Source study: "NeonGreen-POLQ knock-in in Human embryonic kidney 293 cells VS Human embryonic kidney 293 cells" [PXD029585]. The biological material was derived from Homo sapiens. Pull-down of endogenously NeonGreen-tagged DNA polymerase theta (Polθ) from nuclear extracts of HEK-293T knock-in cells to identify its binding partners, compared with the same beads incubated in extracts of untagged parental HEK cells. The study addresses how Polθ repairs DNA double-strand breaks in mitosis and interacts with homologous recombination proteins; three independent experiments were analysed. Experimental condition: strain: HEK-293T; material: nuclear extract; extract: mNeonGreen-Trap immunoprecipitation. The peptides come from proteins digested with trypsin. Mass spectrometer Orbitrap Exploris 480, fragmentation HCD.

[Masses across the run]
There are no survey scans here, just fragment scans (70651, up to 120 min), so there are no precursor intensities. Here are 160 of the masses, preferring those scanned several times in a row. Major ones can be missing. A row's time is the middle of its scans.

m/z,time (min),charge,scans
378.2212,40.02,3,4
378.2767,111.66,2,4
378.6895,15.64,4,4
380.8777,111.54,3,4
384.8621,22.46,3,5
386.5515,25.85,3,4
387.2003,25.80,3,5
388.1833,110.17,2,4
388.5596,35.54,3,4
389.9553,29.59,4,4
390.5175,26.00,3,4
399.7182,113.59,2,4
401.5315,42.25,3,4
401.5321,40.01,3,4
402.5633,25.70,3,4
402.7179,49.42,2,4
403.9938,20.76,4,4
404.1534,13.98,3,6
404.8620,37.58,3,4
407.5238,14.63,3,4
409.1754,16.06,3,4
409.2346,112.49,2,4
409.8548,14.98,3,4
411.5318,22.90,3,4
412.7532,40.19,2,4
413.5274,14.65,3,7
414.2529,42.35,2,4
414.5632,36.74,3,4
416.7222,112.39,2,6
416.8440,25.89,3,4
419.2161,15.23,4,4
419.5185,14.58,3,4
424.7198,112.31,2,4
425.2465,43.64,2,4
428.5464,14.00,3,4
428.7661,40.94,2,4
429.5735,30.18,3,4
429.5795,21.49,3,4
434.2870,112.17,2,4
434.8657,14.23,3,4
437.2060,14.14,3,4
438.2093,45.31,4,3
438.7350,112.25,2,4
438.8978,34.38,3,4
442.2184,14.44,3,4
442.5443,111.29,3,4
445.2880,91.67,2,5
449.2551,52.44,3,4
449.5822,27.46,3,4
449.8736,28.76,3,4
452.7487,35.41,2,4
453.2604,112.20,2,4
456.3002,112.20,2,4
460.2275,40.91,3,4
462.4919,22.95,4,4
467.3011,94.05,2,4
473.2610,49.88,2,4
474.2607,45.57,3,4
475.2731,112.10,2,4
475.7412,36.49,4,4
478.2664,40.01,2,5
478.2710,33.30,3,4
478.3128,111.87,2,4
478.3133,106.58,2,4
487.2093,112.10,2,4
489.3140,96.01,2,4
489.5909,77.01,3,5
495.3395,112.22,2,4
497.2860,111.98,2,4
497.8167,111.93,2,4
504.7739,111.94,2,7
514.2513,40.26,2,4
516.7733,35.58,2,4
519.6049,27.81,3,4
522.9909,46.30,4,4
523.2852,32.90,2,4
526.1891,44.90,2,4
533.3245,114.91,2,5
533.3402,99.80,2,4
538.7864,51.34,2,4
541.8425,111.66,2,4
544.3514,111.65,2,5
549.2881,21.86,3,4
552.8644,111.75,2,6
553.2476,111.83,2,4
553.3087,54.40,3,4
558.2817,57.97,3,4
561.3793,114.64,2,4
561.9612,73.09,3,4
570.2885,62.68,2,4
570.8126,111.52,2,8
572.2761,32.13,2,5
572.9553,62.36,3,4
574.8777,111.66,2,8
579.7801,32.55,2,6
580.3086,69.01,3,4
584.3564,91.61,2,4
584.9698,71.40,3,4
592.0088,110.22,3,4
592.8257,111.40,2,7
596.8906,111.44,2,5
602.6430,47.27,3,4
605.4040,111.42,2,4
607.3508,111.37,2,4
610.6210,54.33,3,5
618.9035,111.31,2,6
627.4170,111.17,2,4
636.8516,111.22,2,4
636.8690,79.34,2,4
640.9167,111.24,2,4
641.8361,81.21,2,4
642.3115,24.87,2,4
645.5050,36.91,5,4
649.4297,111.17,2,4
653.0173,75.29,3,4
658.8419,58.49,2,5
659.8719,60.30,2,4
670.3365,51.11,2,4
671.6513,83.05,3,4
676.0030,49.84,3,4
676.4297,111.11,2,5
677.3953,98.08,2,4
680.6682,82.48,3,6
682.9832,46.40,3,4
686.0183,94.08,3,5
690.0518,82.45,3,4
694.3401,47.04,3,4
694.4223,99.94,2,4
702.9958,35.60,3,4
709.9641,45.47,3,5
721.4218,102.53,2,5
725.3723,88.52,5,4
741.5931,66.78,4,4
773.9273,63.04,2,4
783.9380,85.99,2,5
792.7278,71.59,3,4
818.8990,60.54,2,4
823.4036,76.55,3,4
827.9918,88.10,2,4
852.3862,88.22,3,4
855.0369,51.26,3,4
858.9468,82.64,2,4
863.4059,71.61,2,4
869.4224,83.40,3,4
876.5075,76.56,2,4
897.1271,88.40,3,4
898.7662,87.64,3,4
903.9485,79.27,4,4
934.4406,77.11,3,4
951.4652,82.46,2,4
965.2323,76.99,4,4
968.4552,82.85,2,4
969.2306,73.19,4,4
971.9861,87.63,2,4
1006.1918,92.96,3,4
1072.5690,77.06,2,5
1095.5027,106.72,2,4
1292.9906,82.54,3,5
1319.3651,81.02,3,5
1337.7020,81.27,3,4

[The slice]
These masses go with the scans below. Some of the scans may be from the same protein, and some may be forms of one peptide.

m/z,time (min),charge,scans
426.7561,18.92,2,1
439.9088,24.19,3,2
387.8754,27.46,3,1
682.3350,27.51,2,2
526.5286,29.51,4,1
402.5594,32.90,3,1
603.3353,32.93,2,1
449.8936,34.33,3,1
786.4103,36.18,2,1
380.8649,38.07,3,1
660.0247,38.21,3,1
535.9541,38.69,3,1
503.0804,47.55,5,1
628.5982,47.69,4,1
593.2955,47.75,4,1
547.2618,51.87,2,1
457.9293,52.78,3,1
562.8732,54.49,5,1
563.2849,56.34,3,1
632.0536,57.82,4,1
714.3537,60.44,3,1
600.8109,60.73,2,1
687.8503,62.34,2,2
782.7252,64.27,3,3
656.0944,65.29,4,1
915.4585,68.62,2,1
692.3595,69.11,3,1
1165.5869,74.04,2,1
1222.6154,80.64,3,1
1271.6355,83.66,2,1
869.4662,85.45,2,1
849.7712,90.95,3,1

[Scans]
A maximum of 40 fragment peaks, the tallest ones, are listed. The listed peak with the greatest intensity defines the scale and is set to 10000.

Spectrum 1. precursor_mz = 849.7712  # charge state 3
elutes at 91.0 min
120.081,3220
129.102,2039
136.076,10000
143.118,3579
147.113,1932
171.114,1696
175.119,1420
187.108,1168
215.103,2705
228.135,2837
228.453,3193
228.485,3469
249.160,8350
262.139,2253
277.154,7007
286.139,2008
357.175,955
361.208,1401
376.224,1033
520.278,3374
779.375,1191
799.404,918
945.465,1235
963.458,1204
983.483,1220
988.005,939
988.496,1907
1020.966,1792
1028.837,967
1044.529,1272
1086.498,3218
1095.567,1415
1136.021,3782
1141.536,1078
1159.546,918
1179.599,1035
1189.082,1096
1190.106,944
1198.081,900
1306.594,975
Peak identities: 147.113 (y1), 520.278 (y4), 1179.599 (y10), 988.005 (y16^2), 171.114 (b2), 228.135 (b3), 129.102 (y1-H2O), 779.375 (y6-H2O), 143.118 (a2), 120.081 (immonium F), 136.076 (immonium Y)
ID: GLGMTLSYLFREPATINYPFEK
Chance of being right: 90%
Lower-ranked matches: nothing close

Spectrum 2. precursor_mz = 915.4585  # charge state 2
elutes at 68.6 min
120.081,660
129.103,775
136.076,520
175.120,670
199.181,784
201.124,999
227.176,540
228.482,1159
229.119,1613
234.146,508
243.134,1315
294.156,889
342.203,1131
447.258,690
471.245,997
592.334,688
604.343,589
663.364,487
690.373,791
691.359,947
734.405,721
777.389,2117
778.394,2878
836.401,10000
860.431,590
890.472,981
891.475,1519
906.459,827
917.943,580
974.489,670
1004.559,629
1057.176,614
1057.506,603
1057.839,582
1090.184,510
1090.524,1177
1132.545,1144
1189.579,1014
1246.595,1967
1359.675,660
Peak identities: 234.146 (y2), 592.334 (y6), 663.364 (y7), 734.405 (y8), 906.459 (y10), 1132.545 (y12), 1189.579 (y13), 1246.595 (y14), 1359.675 (y15), 229.119 (b2), 342.203 (b3), 471.245 (b4), 129.103 (y1-H2O), 201.124 (a2)
ID: DILELGGPEGDAASGTISK
Chance of being right: 99%
Lower-ranked matches: nothing close

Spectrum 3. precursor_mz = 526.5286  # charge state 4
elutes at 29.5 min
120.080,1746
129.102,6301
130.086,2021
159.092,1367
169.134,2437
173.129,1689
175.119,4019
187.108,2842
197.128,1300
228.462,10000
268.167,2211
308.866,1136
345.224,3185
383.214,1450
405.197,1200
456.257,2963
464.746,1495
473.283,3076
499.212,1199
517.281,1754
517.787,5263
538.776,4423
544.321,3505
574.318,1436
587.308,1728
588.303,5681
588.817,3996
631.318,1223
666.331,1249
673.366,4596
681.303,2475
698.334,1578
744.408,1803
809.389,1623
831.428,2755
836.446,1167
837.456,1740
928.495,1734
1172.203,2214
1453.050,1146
Peak identities: 175.119 (y1), 345.224 (y3), 473.283 (y4), 544.321 (y5), 673.366 (y6), 744.408 (y7), 831.428 (y8), 928.495 (y9), 464.746 (y9^2), 681.303 (b5), 809.389 (b6), 405.197 (b6^2), 538.776 (b9^2), 588.303 (b10^2), 456.257 (y4-NH3), 836.446 (y16-NH3^2), 169.134 (int(PV-CO)), 197.128 (int(PV)), 268.167 (int(PVA))
ID: REEEHKPVAVPSAEAQGLR
Chance of being right: 99%
Lower-ranked matches: nothing close

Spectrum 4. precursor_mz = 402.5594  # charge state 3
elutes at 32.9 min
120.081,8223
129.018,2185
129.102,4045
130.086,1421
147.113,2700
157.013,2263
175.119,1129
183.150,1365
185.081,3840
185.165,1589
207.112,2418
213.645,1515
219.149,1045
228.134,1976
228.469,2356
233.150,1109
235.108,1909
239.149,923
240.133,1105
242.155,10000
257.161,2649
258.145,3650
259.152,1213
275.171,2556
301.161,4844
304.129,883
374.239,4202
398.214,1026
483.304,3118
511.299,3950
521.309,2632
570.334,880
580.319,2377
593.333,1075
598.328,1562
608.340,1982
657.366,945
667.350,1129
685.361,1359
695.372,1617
Peak identities: 147.113 (y1), 275.171 (y2), 374.239 (y3), 521.309 (y4), 608.340 (y5), 695.372 (y6), 301.161 (b3), 398.214 (b4), 511.299 (b5), 598.328 (b6), 685.361 (b7), 129.102 (y1-H2O), 130.086 (y1-NH3), 257.161 (y2-H2O), 258.145 (y2-NH3), 580.319 (b6-H2O), 667.350 (b7-H2O), 483.304 (a5), 570.334 (a6), 657.366 (a7), 207.112 (int(SF-CO)), 228.134 (int(VQ)), 235.108 (int(SF)), 120.081 (immonium F)
ID: GSRPLSSFVQK
Chance of being right: 99%
Lower-ranked matches: nothing close

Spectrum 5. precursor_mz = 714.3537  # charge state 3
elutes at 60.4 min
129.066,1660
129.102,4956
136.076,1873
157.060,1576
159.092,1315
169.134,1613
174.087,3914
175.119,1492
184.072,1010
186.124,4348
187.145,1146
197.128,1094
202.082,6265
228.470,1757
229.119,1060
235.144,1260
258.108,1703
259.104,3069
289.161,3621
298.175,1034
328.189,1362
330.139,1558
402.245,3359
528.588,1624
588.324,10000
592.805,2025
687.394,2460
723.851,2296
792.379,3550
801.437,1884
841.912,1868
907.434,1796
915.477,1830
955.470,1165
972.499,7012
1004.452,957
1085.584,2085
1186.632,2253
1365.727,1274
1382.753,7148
Peak identities: 175.119 (y1), 592.805 (y9^2), 723.851 (y11^2), 792.379 (y12^2), 841.912 (y13^2), 907.434 (y14^2), 229.119 (b2), 328.189 (b3)
ID: IDVMVHFDLPQQEERER
Chance of being right: 90%
Lower-ranked matches: nothing close

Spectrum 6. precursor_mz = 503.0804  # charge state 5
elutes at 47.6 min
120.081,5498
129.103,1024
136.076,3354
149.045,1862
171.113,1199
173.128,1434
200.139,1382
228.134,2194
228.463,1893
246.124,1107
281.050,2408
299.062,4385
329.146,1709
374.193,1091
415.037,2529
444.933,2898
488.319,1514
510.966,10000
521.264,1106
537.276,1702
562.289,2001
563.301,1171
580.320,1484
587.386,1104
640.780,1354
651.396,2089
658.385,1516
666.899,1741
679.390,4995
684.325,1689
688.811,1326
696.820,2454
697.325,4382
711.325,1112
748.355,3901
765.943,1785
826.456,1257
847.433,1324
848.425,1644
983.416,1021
Peak identities: 666.899 (y12^2), 444.933 (y12^3), 765.943 (y14^2), 510.966 (y14^3), 374.193 (b3), 521.264 (b4), 684.325 (b5), 658.385 (y12-NH3^2), 120.081 (immonium F), 136.076 (immonium Y)
ID: VHHFYPSLPTPLLRPSGRPSPR
Chance of being right: 60%
Lower-ranked matches: nothing close

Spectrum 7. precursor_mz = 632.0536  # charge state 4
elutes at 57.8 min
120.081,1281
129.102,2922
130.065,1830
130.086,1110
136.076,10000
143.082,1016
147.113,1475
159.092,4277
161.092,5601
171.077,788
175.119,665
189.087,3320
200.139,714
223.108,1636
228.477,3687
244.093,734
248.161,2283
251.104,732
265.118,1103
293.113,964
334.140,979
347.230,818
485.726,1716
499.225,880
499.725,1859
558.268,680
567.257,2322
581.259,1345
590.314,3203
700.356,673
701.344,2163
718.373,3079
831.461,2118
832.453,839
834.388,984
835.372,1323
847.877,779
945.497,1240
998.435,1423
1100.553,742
Peak identities: 147.113 (y1), 248.161 (y2), 347.230 (y3), 590.314 (y5), 718.373 (y6), 831.461 (y7), 945.497 (y8), 189.087 (b2), 847.877 (b14^2), 129.102 (y1-H2O), 130.086 (y1-NH3), 700.356 (y6-H2O), 701.344 (y6-NH3), 171.077 (b2-H2O), 334.140 (b3-H2O), 161.092 (a2), 223.108 (int(SY-CO)), 244.093 (int(NE)), 251.104 (int(SY)), 265.118 (int(YE-CO)), 293.113 (int(YE)), 120.081 (immonium F), 136.076 (immonium Y), 159.092 (immonium W)
ID: TSYEEFTHKDGVWNLQNEVTK
Chance of being right: 90%
Lower-ranked matches: nothing close

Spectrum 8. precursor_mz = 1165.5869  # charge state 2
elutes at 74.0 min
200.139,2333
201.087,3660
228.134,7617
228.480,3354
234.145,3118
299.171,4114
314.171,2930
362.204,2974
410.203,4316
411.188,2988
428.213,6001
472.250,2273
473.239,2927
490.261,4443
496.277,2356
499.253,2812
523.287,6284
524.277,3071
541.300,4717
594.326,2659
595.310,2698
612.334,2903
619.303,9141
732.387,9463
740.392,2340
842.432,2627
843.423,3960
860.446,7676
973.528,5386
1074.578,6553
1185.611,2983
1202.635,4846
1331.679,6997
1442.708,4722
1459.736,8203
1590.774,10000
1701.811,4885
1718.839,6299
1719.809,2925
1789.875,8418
Peak identities: 234.145 (y2), 362.204 (y3), 490.261 (y4), 619.303 (y5), 732.387 (y6), 860.446 (y7), 973.528 (y8), 1074.578 (y9), 1202.635 (y10), 1331.679 (y11), 1459.736 (y12), 1590.774 (y13), 1718.839 (y14), 1789.875 (y15), 201.087 (b2), 314.171 (b3), 428.213 (b4), 541.300 (b5), 612.334 (b6), 740.392 (b7), 472.250 (y4-H2O), 473.239 (y4-NH3), 842.432 (y7-H2O), 843.423 (y7-NH3), 1185.611 (y10-NH3), 1442.708 (y12-NH3), 1701.811 (y14-NH3), 410.203 (b4-H2O), 411.188 (b4-NH3), 523.287 (b5-H2O), 594.326 (b6-H2O), 595.310 (b6-NH3), 200.139 (int(LN-CO)), 228.134 (int(LN)), 299.171 (int(ALN)), 499.253 (int(QLEQ))
ID: EALNLAQMQEQTLQLEQQSK
Chance of being right: 99%
Lower-ranked matches: nothing close

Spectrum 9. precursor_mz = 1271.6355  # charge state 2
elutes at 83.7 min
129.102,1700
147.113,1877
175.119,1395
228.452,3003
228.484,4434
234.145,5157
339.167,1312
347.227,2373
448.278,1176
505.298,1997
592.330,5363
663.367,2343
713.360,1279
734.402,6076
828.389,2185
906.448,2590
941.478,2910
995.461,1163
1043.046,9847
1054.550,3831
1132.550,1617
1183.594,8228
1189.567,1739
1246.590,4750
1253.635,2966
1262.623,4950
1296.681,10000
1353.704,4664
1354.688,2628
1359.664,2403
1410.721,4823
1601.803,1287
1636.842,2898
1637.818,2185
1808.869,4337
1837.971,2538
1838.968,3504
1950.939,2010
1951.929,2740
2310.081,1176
Against scan 2, the neutral mass is about 712.35 Da heavier. The peaks in common include that scan's y6, y7, y8, y10, y12, y13, y14 and y15. Shifted by that mass: that scan's b2 to 941.478 (b9 here), b3 to 1054.550 (b10 here), b4 to 1183.594 (b11 here).
Peak identities: 147.113 (y1), 234.145 (y2), 347.227 (y3), 448.278 (y4), 505.298 (y5), 592.330 (y6), 663.367 (y7), 734.402 (y8), 906.448 (y10), 1132.550 (y12), 1189.567 (y13), 1246.590 (y14), 1359.664 (y15), 1601.803 (y17), 1043.046 (y21^2), 713.360 (b7), 828.389 (b8), 941.478 (b9), 1054.550 (b10), 1183.594 (b11), 1296.681 (b12), 1353.704 (b13), 1410.721 (b14), 1808.869 (b18), 1950.939 (b20), 129.102 (y1-H2O), 1262.623 (prec-H2O^2), 1951.929 (b20 iso1)
ID: (+42.01)-ATGADVRDILELGGPEGDAASGTISK
Chance of being right: 99%
Lower-ranked matches: nothing close

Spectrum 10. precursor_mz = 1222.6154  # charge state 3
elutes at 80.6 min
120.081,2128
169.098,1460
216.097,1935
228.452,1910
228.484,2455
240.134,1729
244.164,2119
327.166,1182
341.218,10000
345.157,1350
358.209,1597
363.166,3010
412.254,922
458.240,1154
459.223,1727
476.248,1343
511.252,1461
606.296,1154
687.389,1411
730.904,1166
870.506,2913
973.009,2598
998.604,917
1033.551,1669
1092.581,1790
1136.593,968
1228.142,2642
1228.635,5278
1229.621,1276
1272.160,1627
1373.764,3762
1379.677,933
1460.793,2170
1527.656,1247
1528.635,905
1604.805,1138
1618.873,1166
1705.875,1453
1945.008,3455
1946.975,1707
Peak identities: 244.164 (y2), 341.218 (y3), 412.254 (y4), 870.506 (y8), 998.604 (y9), 1373.764 (y12), 687.389 (y12^2), 1460.793 (y13), 730.904 (y13^2), 1618.873 (y15), 1705.875 (y16), 1945.008 (y19), 973.009 (y19^2), 1092.581 (y22^2), 1228.142 (y25^2), 216.097 (b2), 363.166 (b3), 476.248 (b4), 345.157 (b3-H2O), 458.240 (b4-H2O), 459.223 (b4-NH3), 606.296 (b5-NH3), 169.098 (int(PA)), 240.134 (int(PAA)), 327.166 (int(SPAA)), 358.209 (int(PIF)), 511.252 (int(PSSPAA)), 120.081 (immonium F), 1228.635 (y25^2 iso1)
ID: QSFLFGTQNTSPSSPAAPAASSASPMFKPIFTAPPK
Chance of being right: 90%
Lower-ranked matches: nothing close

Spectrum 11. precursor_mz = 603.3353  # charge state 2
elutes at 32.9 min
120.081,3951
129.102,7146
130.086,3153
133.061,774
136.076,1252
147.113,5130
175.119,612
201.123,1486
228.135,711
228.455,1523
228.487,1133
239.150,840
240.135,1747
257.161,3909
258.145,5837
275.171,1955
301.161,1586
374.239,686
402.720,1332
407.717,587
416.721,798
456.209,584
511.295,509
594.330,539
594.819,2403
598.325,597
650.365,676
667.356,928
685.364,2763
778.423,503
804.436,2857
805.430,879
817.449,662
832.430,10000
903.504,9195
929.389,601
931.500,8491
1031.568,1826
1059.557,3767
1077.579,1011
The same neutral mass as scan 4, in a different charge state and at about the same time. Shared peaks include scan 4's b3, b5, b6, b7, y1, y2 and y3.
Peak identities: 147.113 (y1), 275.171 (y2), 374.239 (y3), 301.161 (b3), 511.295 (b5), 598.325 (b6), 685.364 (b7), 832.430 (b8), 416.721 (b8^2), 931.500 (b9), 1059.557 (b10), 129.102 (y1-H2O), 130.086 (y1-NH3), 257.161 (y2-H2O), 258.145 (y2-NH3), 667.356 (b7-H2O), 407.717 (b8-H2O^2), 804.436 (a8), 903.504 (a9), 1031.568 (a10), 594.330 (prec-H2O^2), 594.819 (prec-NH3^2), 201.123 (int(LS)), 228.135 (int(VQ)), 120.081 (immonium F)
ID: GSRPLSSFVQK
Chance of being right: 99%
Lower-ranked matches: nothing close

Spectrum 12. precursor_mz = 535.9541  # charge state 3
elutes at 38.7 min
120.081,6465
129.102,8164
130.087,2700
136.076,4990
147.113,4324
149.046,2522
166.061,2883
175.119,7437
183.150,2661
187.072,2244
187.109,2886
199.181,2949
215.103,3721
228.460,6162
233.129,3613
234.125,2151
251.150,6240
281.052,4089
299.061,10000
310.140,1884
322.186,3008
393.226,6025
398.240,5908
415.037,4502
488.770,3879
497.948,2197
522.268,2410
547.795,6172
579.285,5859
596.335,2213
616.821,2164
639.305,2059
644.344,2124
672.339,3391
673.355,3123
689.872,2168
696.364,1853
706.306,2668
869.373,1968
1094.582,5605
Peak identities: 147.113 (y1), 398.240 (y4), 596.335 (y6), 1094.582 (y11), 547.795 (y11^2), 215.103 (b2), 129.102 (y1-H2O), 130.087 (y1-NH3), 187.109 (a2)
ID: VDSPLPSDKAPTPPGK
Chance of being right: 90%
Lower-ranked matches: nothing close

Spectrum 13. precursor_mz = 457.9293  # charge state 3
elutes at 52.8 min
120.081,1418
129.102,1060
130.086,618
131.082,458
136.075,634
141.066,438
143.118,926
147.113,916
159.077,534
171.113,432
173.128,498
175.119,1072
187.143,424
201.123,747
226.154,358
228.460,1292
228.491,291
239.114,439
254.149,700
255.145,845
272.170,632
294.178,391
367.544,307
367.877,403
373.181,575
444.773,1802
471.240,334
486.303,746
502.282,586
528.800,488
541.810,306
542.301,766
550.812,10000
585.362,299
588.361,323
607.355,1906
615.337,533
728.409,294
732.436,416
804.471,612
Peak identities: 175.119 (y1), 272.170 (y2), 486.303 (y4), 585.362 (y5), 732.436 (y6), 444.773 (y7^2), 502.282 (y8^2), 367.544 (y9^3), 607.355 (y10^2), 159.077 (b2), 550.812 (b10^2), 255.145 (y2-NH3), 141.066 (b2-H2O), 254.149 (b3-H2O), 541.810 (b10-H2O^2), 542.301 (b10-NH3^2), 131.082 (a2), 728.409 (int(PDRFVI)), 120.081 (immonium F), 367.877 (y9^3 iso1)
ID: GTLPDRFVITPR
Chance of being right: 99%
Lower-ranked matches: nothing close

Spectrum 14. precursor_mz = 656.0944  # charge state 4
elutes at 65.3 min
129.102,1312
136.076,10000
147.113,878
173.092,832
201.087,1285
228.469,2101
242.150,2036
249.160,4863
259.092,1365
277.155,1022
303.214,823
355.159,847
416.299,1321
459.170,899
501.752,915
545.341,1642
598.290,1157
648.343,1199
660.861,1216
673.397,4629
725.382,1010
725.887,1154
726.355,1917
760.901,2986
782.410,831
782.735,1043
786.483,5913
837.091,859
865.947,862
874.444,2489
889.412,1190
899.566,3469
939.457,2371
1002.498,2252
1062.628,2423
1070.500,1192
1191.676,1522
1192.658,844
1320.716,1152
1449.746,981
Peak identities: 147.113 (y1), 303.214 (y2), 416.299 (y3), 545.341 (y4), 673.397 (y5), 786.483 (y6), 899.566 (y7), 1062.628 (y8), 1191.676 (y9), 1320.716 (y10), 660.861 (y10^2), 1449.746 (y11), 725.382 (y11^2), 760.901 (y12^2), 782.410 (y19^3), 277.155 (b2), 648.343 (b5), 874.444 (b7), 1002.498 (b8), 501.752 (b8^2), 129.102 (y1-H2O), 865.947 (y14-NH3^2), 249.160 (a2), 173.092 (int(AE-CO)), 201.087 (int(AE)), 242.150 (int(LQ)), 259.092 (int(EE)), 355.159 (int(PEQ)), 459.170 (int(AEEE)), 136.076 (immonium Y), 725.887 (y11^2 iso1)
ID: LYNRTPEQVAEEEYLLQELRK
Chance of being right: 99%
Lower-ranked matches: nothing close

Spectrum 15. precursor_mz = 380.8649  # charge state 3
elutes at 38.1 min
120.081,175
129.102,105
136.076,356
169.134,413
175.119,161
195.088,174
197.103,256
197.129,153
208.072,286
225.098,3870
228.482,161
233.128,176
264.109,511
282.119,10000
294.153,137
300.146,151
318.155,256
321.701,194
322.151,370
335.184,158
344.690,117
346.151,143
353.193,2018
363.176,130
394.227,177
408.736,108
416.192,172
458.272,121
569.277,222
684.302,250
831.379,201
Peak identities: 175.119 (y1), 569.277 (y5), 684.302 (y6), 831.379 (y7), 416.192 (y7^2), 120.081 (immonium F)
ID: IPVFDAGHER
Chance of being right: 90%
Lower-ranked matches: nothing close

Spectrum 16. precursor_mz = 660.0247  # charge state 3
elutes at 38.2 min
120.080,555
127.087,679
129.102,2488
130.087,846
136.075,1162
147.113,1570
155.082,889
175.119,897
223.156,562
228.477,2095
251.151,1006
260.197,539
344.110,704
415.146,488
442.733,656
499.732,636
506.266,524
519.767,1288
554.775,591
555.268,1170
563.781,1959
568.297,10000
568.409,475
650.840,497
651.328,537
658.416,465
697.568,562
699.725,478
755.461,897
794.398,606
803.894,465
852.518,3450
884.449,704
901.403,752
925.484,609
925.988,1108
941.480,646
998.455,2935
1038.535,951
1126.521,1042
Peak identities: 147.113 (y1), 260.197 (y2), 658.416 (y6), 755.461 (y7), 852.518 (y8), 925.484 (y17^2), 506.266 (b9^2), 563.781 (b10^2), 129.102 (y1-H2O), 130.087 (y1-NH3), 554.775 (b10-H2O^2), 555.268 (b10-NH3^2), 794.398 (b15-H2O^2), 925.988 (y17^2 iso1)
ID: KPAQSRLDDDPPPSTLLK
Chance of being right: 90%
Lower-ranked matches: nothing close

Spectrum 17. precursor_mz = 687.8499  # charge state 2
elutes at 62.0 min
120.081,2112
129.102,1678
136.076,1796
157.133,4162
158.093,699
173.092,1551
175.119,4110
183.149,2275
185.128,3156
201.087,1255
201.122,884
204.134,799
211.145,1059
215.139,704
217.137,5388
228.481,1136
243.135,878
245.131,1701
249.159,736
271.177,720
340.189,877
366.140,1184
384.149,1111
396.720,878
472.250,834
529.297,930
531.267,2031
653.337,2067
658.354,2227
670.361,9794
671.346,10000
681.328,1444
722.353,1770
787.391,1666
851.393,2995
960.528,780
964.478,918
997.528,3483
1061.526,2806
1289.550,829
Peak identities: 175.119 (y1), 722.353 (y6), 851.393 (y7), 964.478 (y8), 1061.526 (y9), 531.267 (y9^2), 185.128 (b2), 158.093 (y1-NH3), 658.354 (y6-CH4SO), 787.391 (y7-CH4SO), 997.528 (y9-CH4SO), 157.133 (a2), 340.189 (int(LEP))
ID: ALEPLEGLETM(+15.99)R
Chance of being right: 99%
Lower-ranked matches: nothing close

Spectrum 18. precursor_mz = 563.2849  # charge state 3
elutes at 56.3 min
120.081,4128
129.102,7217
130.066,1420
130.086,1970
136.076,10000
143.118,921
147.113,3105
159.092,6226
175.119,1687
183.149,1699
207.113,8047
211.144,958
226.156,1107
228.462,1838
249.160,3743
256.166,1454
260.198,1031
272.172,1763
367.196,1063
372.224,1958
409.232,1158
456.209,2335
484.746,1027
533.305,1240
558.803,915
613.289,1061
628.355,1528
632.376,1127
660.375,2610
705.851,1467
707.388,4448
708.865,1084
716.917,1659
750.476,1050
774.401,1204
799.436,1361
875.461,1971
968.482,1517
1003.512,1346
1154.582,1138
Peak identities: 175.119 (y1), 533.305 (y4), 632.376 (y5), 875.461 (y7), 1003.512 (y8), 558.803 (y9^2), 708.865 (y11^2), 159.092 (immonium W)
ID: DGVWNLQNEVTKER
Chance of being right: 99%
Lower-ranked matches: nothing close

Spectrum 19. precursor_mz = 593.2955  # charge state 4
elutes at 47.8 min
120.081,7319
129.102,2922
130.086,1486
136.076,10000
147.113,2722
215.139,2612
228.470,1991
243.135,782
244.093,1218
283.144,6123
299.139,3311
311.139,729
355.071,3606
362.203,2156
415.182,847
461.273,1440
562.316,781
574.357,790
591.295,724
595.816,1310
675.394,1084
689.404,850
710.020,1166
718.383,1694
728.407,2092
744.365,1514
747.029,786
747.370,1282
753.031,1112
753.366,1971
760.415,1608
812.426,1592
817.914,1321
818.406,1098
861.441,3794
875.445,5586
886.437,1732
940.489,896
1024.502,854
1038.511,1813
Peak identities: 147.113 (y1), 812.426 (y7), 940.489 (y8), 595.816 (y10^2), 817.914 (y14^2), 886.437 (y15^2), 591.295 (y15^3), 710.020 (y18^3), 753.031 (y19^3), 243.135 (b2), 129.102 (y1-H2O), 130.086 (y1-NH3), 215.139 (a2), 753.366 (y19^3 iso1)
ID: LEDQLHDLTDLHQHETANLK
Chance of being right: 90%
Lower-ranked matches: nothing close

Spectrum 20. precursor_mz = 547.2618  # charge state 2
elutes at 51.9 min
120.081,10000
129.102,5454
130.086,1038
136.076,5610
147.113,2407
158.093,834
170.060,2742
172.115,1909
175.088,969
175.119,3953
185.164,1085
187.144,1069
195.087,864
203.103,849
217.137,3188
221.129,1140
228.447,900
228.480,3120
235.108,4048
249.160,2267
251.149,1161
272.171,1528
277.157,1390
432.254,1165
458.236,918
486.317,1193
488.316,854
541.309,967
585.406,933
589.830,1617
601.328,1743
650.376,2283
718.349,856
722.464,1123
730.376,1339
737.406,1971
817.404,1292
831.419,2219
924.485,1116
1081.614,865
Peak identities: 175.119 (y1), 272.171 (y2), 601.328 (y5), 730.376 (y6), 831.419 (y7), 158.093 (y1-NH3), 235.108 (a2), 120.081 (immonium F)
ID: DFTEDTIPR
Chance of being right: 99%
Lower-ranked matches: nothing close

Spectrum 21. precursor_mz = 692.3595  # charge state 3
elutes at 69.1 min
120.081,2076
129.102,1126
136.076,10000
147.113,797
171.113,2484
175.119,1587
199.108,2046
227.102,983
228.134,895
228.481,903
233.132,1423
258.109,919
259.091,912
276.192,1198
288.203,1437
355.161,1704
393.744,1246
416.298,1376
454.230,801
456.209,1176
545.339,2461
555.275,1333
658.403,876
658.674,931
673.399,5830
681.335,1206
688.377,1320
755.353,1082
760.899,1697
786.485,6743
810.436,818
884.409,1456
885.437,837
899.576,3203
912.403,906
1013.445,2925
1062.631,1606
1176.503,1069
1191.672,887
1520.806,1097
Against scan 14, the neutral mass is about 546.29 Da lighter. Recurring here: that scan's y3, y4, y5, y6, y7, y8, y9 and y12^2. Shifted by that mass: that scan's b8 to 456.209 (b4 here).
Peak identities: 147.113 (y1), 416.298 (y3), 545.339 (y4), 673.399 (y5), 786.485 (y6), 393.744 (y6^2), 899.576 (y7), 1062.631 (y8), 1191.672 (y9), 1520.806 (y12), 760.899 (y12^2), 810.436 (y13^2), 658.674 (y16^3), 199.108 (b2), 456.209 (b4), 555.275 (b5), 755.353 (b7), 884.409 (b8), 1013.445 (b9), 1176.503 (b10), 129.102 (y1-H2O), 171.113 (a2), 227.102 (int(PE)), 228.134 (int(QV)), 258.109 (int(EQ)), 259.091 (int(EE)), 355.161 (int(PEQ)), 454.230 (int(PEQV)), 136.076 (immonium Y)
ID: TPEQVAEEEYLLQELRK
Chance of being right: 99%
Lower-ranked matches: nothing close

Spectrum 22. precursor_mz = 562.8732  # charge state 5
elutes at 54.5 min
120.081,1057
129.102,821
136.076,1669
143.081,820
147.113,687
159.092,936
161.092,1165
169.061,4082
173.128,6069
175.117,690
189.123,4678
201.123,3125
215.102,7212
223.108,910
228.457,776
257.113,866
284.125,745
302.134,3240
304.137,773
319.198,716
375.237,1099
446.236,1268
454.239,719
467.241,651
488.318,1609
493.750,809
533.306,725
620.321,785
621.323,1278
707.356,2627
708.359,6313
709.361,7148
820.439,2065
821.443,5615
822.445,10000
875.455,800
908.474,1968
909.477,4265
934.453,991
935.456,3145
Relative to scan 18, the neutral mass is about 1122.50 Da heavier. Recurring here: that scan's y1, y4 and y7.
Peak identities: 175.117 (y1), 533.306 (y4), 875.455 (y7), 908.474 (y15^2), 493.750 (y8-NH3^2), 161.092 (a2), 120.081 (immonium F), 136.076 (immonium Y), 159.092 (immonium W)
ID: TSYEEFTHKDGVWNLQNEVTKER
Chance of being right: 60%
Lower-ranked matches: nothing close

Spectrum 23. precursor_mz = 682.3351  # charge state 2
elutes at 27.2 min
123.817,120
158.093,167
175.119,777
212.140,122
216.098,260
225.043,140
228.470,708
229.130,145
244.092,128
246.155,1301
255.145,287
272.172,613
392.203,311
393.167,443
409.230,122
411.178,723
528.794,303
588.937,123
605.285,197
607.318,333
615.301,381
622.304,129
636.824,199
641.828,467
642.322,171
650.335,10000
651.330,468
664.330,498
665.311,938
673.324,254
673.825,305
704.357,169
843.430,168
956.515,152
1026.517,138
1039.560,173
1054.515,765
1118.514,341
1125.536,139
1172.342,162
Peak identities: 175.119 (y1), 246.155 (y2), 605.285 (y5), 704.357 (y6), 244.092 (b2), 1118.514 (b9), 158.093 (y1-NH3), 229.130 (y2-NH3), 843.430 (y7-NH3), 956.515 (y8-NH3), 1054.515 (b9-CH4SO), 216.098 (a2), 650.335 (prec-CH4SO^2), 673.324 (prec-H2O^2), 673.825 (prec-NH3^2)
ID: NEM(+15.99)LRVETEAR
Chance of being right: 99%
Lower-ranked matches: nothing close

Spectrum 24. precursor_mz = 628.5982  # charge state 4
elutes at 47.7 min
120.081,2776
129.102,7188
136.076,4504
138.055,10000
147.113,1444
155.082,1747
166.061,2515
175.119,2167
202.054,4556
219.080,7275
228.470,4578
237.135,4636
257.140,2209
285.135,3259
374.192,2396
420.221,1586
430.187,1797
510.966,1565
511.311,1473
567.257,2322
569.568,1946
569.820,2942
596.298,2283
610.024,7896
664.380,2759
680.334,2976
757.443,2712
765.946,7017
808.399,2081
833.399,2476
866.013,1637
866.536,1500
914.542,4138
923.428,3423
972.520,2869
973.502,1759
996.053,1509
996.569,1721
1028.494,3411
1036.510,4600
Peak identities: 175.119 (y1), 765.946 (y14^2), 510.966 (y14^3), 866.013 (y16^2), 914.542 (y17^2), 610.024 (y17^3), 996.053 (y18^2), 664.380 (y18^3), 569.568 (y20^4), 237.135 (b2), 374.192 (b3), 757.443 (y14-NH3^2), 120.081 (immonium F), 136.076 (immonium Y), 569.820 (y20^4 iso1)
ID: VHHFYPSLPTPLLRPSGRPSPR
Chance of being right: 90%
Lower-ranked matches: nothing close
Probable co-eluting peptide: AM(+15.99)LDQLM(+15.99)GTSR/2 at m/z 627.79, with 219.080 (b2), 420.221 (y4), 567.257 (y5), 808.399 (y7), 923.428 (y8), 1036.510 (y9)

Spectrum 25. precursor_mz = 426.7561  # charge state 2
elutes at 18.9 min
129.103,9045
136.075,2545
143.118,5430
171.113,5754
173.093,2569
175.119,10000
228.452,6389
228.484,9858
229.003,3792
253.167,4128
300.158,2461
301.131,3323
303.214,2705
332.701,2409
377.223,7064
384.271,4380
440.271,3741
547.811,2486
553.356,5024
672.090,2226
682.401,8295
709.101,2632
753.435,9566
Peak identities: 175.119 (y1), 303.214 (y2), 440.271 (y3), 553.356 (y4), 682.401 (y5), 753.435 (y6), 377.223 (y6^2), 171.113 (b2), 300.158 (b3), 332.701 (y5-H2O^2), 143.118 (a2)
ID: VAELHKR
Chance of being right: 99%
Lower-ranked matches: nothing close

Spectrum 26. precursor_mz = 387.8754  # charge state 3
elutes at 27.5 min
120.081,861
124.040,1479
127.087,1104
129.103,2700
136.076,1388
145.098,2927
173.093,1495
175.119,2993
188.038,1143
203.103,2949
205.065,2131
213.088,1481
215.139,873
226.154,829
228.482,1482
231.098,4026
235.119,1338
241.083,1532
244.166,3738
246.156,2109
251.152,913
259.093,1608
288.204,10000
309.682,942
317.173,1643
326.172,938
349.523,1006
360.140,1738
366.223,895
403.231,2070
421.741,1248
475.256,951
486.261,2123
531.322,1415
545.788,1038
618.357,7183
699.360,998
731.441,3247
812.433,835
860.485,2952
Peak identities: 175.119 (y1), 288.204 (y2), 403.231 (y3), 531.322 (y4), 618.357 (y5), 309.682 (y5^2), 731.441 (y6), 366.223 (y6^2), 860.485 (y7), 545.788 (y9^2), 173.093 (b2), 421.741 (y7-H2O^2), 486.261 (y8-H2O^2), 145.098 (a2), 203.103 (int(TE-CO)), 213.088 (int(TE-H2O)), 231.098 (int(TE)), 241.083 (int(EE-H2O)), 259.093 (int(EE)), 360.140 (int(TEE))
ID: ATEEISKDLR
Chance of being right: 99%
Lower-ranked matches: nothing close

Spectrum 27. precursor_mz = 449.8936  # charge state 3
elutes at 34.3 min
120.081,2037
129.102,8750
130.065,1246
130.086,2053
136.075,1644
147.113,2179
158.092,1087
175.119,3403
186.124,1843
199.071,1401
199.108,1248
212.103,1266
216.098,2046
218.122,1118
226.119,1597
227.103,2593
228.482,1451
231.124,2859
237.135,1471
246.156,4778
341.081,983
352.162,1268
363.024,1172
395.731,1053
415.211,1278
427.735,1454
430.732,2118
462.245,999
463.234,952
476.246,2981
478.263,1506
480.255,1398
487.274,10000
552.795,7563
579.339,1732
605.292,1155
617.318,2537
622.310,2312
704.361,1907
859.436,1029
Relative to scan 23, this peptide measures about 16.00 Da lighter. Recurring here: that scan's y1, y2, y5 and y6.
Peak identities: 175.119 (y1), 246.156 (y2), 476.246 (y4), 605.292 (y5), 704.361 (y6), 430.732 (y7^2), 487.274 (y8^2), 552.795 (y9^2), 617.318 (y10^2), 158.092 (y1-NH3), 478.263 (y8-H2O^2), 216.098 (a2)
ID: NEMLRVETEAR
Chance of being right: 99%
Lower-ranked matches: nothing close

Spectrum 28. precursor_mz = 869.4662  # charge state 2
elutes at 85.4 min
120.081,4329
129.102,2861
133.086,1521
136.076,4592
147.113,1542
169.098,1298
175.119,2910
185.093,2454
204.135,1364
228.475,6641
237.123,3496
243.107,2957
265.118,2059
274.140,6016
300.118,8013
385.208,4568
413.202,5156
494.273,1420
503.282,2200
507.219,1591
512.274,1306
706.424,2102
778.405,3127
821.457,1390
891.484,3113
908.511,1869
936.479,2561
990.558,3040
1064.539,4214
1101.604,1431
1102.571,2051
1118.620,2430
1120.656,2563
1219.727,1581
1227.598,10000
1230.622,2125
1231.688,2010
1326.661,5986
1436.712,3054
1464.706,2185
Peak identities: 147.113 (y1), 204.135 (y2), 503.282 (y5), 778.405 (y7), 891.484 (y8), 990.558 (y9), 1118.620 (y10), 1231.688 (y11), 265.118 (b2), 507.219 (b4), 129.102 (y1-H2O), 1101.604 (y10-NH3), 237.123 (a2), 120.081 (immonium F), 136.076 (immonium Y)
ID: TYNQLQVIFQGIEGK
Chance of being right: 99%
Lower-ranked matches: nothing close

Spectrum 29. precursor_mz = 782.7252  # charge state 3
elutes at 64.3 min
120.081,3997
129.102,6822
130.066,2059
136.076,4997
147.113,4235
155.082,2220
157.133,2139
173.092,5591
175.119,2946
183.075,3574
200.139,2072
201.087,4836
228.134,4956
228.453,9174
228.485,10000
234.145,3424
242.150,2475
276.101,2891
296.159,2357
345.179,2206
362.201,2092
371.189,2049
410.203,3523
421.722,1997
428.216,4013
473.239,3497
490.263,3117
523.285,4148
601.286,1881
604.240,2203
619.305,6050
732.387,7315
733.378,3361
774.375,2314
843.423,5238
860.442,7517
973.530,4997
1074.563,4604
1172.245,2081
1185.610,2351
Against scan 8, the neutral mass is about 15.99 Da heavier. Recurring here: scan 8's b4, y2, y3, y4, y5, y6, y7 and y8.
Peak identities: 147.113 (y1), 234.145 (y2), 362.201 (y3), 490.263 (y4), 619.305 (y5), 732.387 (y6), 860.442 (y7), 973.530 (y8), 201.087 (b2), 428.216 (b4), 129.102 (y1-H2O), 345.179 (y3-NH3), 473.239 (y4-NH3), 601.286 (y5-H2O), 843.423 (y7-NH3), 421.722 (y7-H2O^2), 1185.610 (y10-NH3), 183.075 (b2-H2O), 296.159 (b3-H2O), 410.203 (b4-H2O), 523.285 (b5-H2O), 173.092 (a2), 200.139 (int(LN-CO)), 228.134 (int(LN)), 242.150 (int(LQ)), 276.101 (int(QM(+15.99)))
ID: EALNLAQM(+15.99)QEQTLQLEQQSK
Chance of being right: 99%
Lower-ranked matches: nothing close

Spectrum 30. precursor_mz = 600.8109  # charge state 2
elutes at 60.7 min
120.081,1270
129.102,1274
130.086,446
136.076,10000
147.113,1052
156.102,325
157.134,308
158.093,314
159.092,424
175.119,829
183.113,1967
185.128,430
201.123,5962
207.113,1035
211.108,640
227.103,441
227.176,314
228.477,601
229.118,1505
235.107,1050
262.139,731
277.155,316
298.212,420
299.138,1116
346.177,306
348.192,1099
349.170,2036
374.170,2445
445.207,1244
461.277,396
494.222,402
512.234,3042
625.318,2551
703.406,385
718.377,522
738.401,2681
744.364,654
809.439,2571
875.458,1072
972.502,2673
Peak identities: 147.113 (y1), 262.139 (y2), 349.170 (y3), 512.234 (y4), 625.318 (y5), 738.401 (y6), 809.439 (y7), 972.502 (y8), 229.118 (b2), 129.102 (y1-H2O), 130.086 (y1-NH3), 494.222 (y4-H2O), 211.108 (b2-H2O), 374.170 (b3-H2O), 445.207 (b4-H2O), 201.123 (a2), 157.134 (int(AL-CO)), 185.128 (int(AL)), 207.113 (int(YA-CO)), 227.176 (int(LL)), 235.107 (int(YA)), 277.155 (int(LY)), 298.212 (int(ALL)), 348.192 (int(YAL)), 461.277 (int(YALL)), 136.076 (immonium Y)
ID: EVYALLYSDK
Chance of being right: 99%
Lower-ranked matches: nothing close

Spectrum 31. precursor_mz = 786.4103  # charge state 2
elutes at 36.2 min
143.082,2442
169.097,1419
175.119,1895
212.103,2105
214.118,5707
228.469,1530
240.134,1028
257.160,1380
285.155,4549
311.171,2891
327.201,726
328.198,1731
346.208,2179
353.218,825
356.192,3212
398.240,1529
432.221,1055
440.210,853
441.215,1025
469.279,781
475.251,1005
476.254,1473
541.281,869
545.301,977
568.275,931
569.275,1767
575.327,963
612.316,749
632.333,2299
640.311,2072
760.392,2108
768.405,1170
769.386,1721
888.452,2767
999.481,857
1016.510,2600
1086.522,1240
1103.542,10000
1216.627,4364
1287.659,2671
Peak identities: 175.119 (y1), 432.221 (y3), 545.301 (y4), 632.333 (y5), 760.392 (y6), 888.452 (y7), 1016.510 (y8), 1103.542 (y9), 1216.627 (y10), 1287.659 (y11), 143.082 (b2), 214.118 (b3), 285.155 (b4), 356.192 (b5), 469.279 (b6), 999.481 (y8-NH3), 1086.522 (y9-NH3), 257.160 (a4), 328.198 (a5), 327.201 (int(AAAL))
ID: AAAAALSQQQSLQER
Chance of being right: 99%
Lower-ranked matches: nothing close

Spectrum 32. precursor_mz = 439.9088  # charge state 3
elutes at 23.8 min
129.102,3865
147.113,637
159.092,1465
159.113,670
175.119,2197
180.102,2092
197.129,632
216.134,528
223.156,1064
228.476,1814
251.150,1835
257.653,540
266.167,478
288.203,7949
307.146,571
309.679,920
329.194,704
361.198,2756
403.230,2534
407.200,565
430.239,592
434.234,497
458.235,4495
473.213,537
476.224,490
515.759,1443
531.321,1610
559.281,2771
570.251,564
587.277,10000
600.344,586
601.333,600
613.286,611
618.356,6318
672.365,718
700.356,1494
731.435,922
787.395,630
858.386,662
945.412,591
Against scan 26, this peptide measures about 156.10 Da heavier. The peaks in common include that scan's y1, y2, y3, y4, y5, y5^2 and y6. Moved by the same mass: that scan's b2 to 329.194 (b3 here).
Peak identities: 175.119 (y1), 288.203 (y2), 403.230 (y3), 531.321 (y4), 266.167 (y4^2), 618.356 (y5), 309.679 (y5^2), 731.435 (y6), 329.194 (b3), 458.235 (b4), 587.277 (b5), 700.356 (b6), 787.395 (b7), 515.759 (b9^2), 257.653 (y4-NH3^2), 600.344 (y5-H2O), 601.333 (y5-NH3), 570.251 (b5-NH3), 430.239 (a4), 559.281 (a5), 672.365 (a6), 434.234 (prec-NH3^3), 216.134 (int(SK))
ID: RATEEISKDLR
Chance of being right: 99%
Lower-ranked matches: nothing close
Probable co-eluting peptide: LM(+15.99)NSGTSHDWR/3 at m/z 440.53, with 361.198 (y2), 476.224 (y3), 613.286 (y4), 858.386 (y7), 945.412 (y8)

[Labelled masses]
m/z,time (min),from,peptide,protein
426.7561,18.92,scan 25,VAELHKR,DIMT1
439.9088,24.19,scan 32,RATEEISKDLR,ATAD3B
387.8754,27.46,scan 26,ATEEISKDLR,ATAD3B
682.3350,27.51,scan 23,NEM(+15.99)LRVETEAR,ATAD3B
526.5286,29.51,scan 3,REEEHKPVAVPSAEAQGLR,UBN1
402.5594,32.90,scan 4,GSRPLSSFVQK,POM121C
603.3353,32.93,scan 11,GSRPLSSFVQK,POM121C
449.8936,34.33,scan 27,NEMLRVETEAR,ATAD3B
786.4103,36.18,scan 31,AAAAALSQQQSLQER,CACTIN
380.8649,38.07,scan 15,IPVFDAGHER,DMAP1
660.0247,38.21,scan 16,KPAQSRLDDDPPPSTLLK,MRPS15
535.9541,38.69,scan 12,VDSPLPSDKAPTPPGK,TMEM115
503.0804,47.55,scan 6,VHHFYPSLPTPLLRPSGRPSPR (uncertain),"POM121C, if the peptide is right"
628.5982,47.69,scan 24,VHHFYPSLPTPLLRPSGRPSPR,POM121C
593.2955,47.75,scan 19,LEDQLHDLTDLHQHETANLK,TMCC3
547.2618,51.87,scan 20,DFTEDTIPR,a variant or close relative of MBD4
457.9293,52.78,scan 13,GTLPDRFVITPR,POM121C
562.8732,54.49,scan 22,TSYEEFTHKDGVWNLQNEVTKER (uncertain),"PRPF8, if the peptide is right"
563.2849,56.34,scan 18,DGVWNLQNEVTKER,PRPF8
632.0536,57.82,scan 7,TSYEEFTHKDGVWNLQNEVTK,PRPF8
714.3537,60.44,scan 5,IDVMVHFDLPQQEERER,ATAD3B
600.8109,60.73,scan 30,EVYALLYSDK,DMAP1
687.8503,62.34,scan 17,ALEPLEGLETM(+15.99)R,MPG
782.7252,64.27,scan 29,EALNLAQM(+15.99)QEQTLQLEQQSK,ATAD3B
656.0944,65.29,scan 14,LYNRTPEQVAEEEYLLQELRK,DMAP1
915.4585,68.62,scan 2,DILELGGPEGDAASGTISK,DMAP1
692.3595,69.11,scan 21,TPEQVAEEEYLLQELRK,DMAP1
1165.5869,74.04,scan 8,EALNLAQMQEQTLQLEQQSK,ATAD3B
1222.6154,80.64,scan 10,QSFLFGTQNTSPSSPAAPAASSASPMFKPIFTAPPK,POM121C (or a close relative)
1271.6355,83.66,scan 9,(+42.01)-ATGADVRDILELGGPEGDAASGTISK,DMAP1
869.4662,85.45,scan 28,TYNQLQVIFQGIEGK,CACTIN
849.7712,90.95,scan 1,GLGMTLSYLFREPATINYPFEK,NDUFS8

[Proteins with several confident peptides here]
- Scans 2, 9, 14, 15, 21 and 30: 6 peptides of DNA methyltransferase 1-associated protein 1 (DMAP1, Q9NPF5). These scans cover residues 2-27, 56-65, 215-224 and 233-253 of its 467 residues.
- Scans 4, 10, 11, 13 and 24: 4 peptides of Nuclear envelope pore membrane protein POM 121C (POM121C, A8CG34). These scans cover residues 75-85, 171-192, 195-206 and 679-714 of its 1229 residues. 1 of the peptides could also come from a close relative. Scan 6 may belong here too.
- Scans 5, 8, 23, 26, 27, 29 and 32: 5 peptides of ATPase family AAA domain-containing protein 3B (ATAD3B, Q5T9A4). These scans cover residues 73-92, 184-194, 420-430 and 467-483 of its 648 residues.
- Scans 7 and 18: 2 peptides of Pre-mRNA-processing-splicing factor 8 (PRPF8, Q6P2Q9). These scans cover residues 1202-1224 of its 2335 residues. Scan 22 may belong here too.
- Scans 28 and 31: 2 peptides of Splicing factor Cactin (CACTIN, Q8WUQ7). These scans cover residues 129-143 and 410-424 of its 758 residues.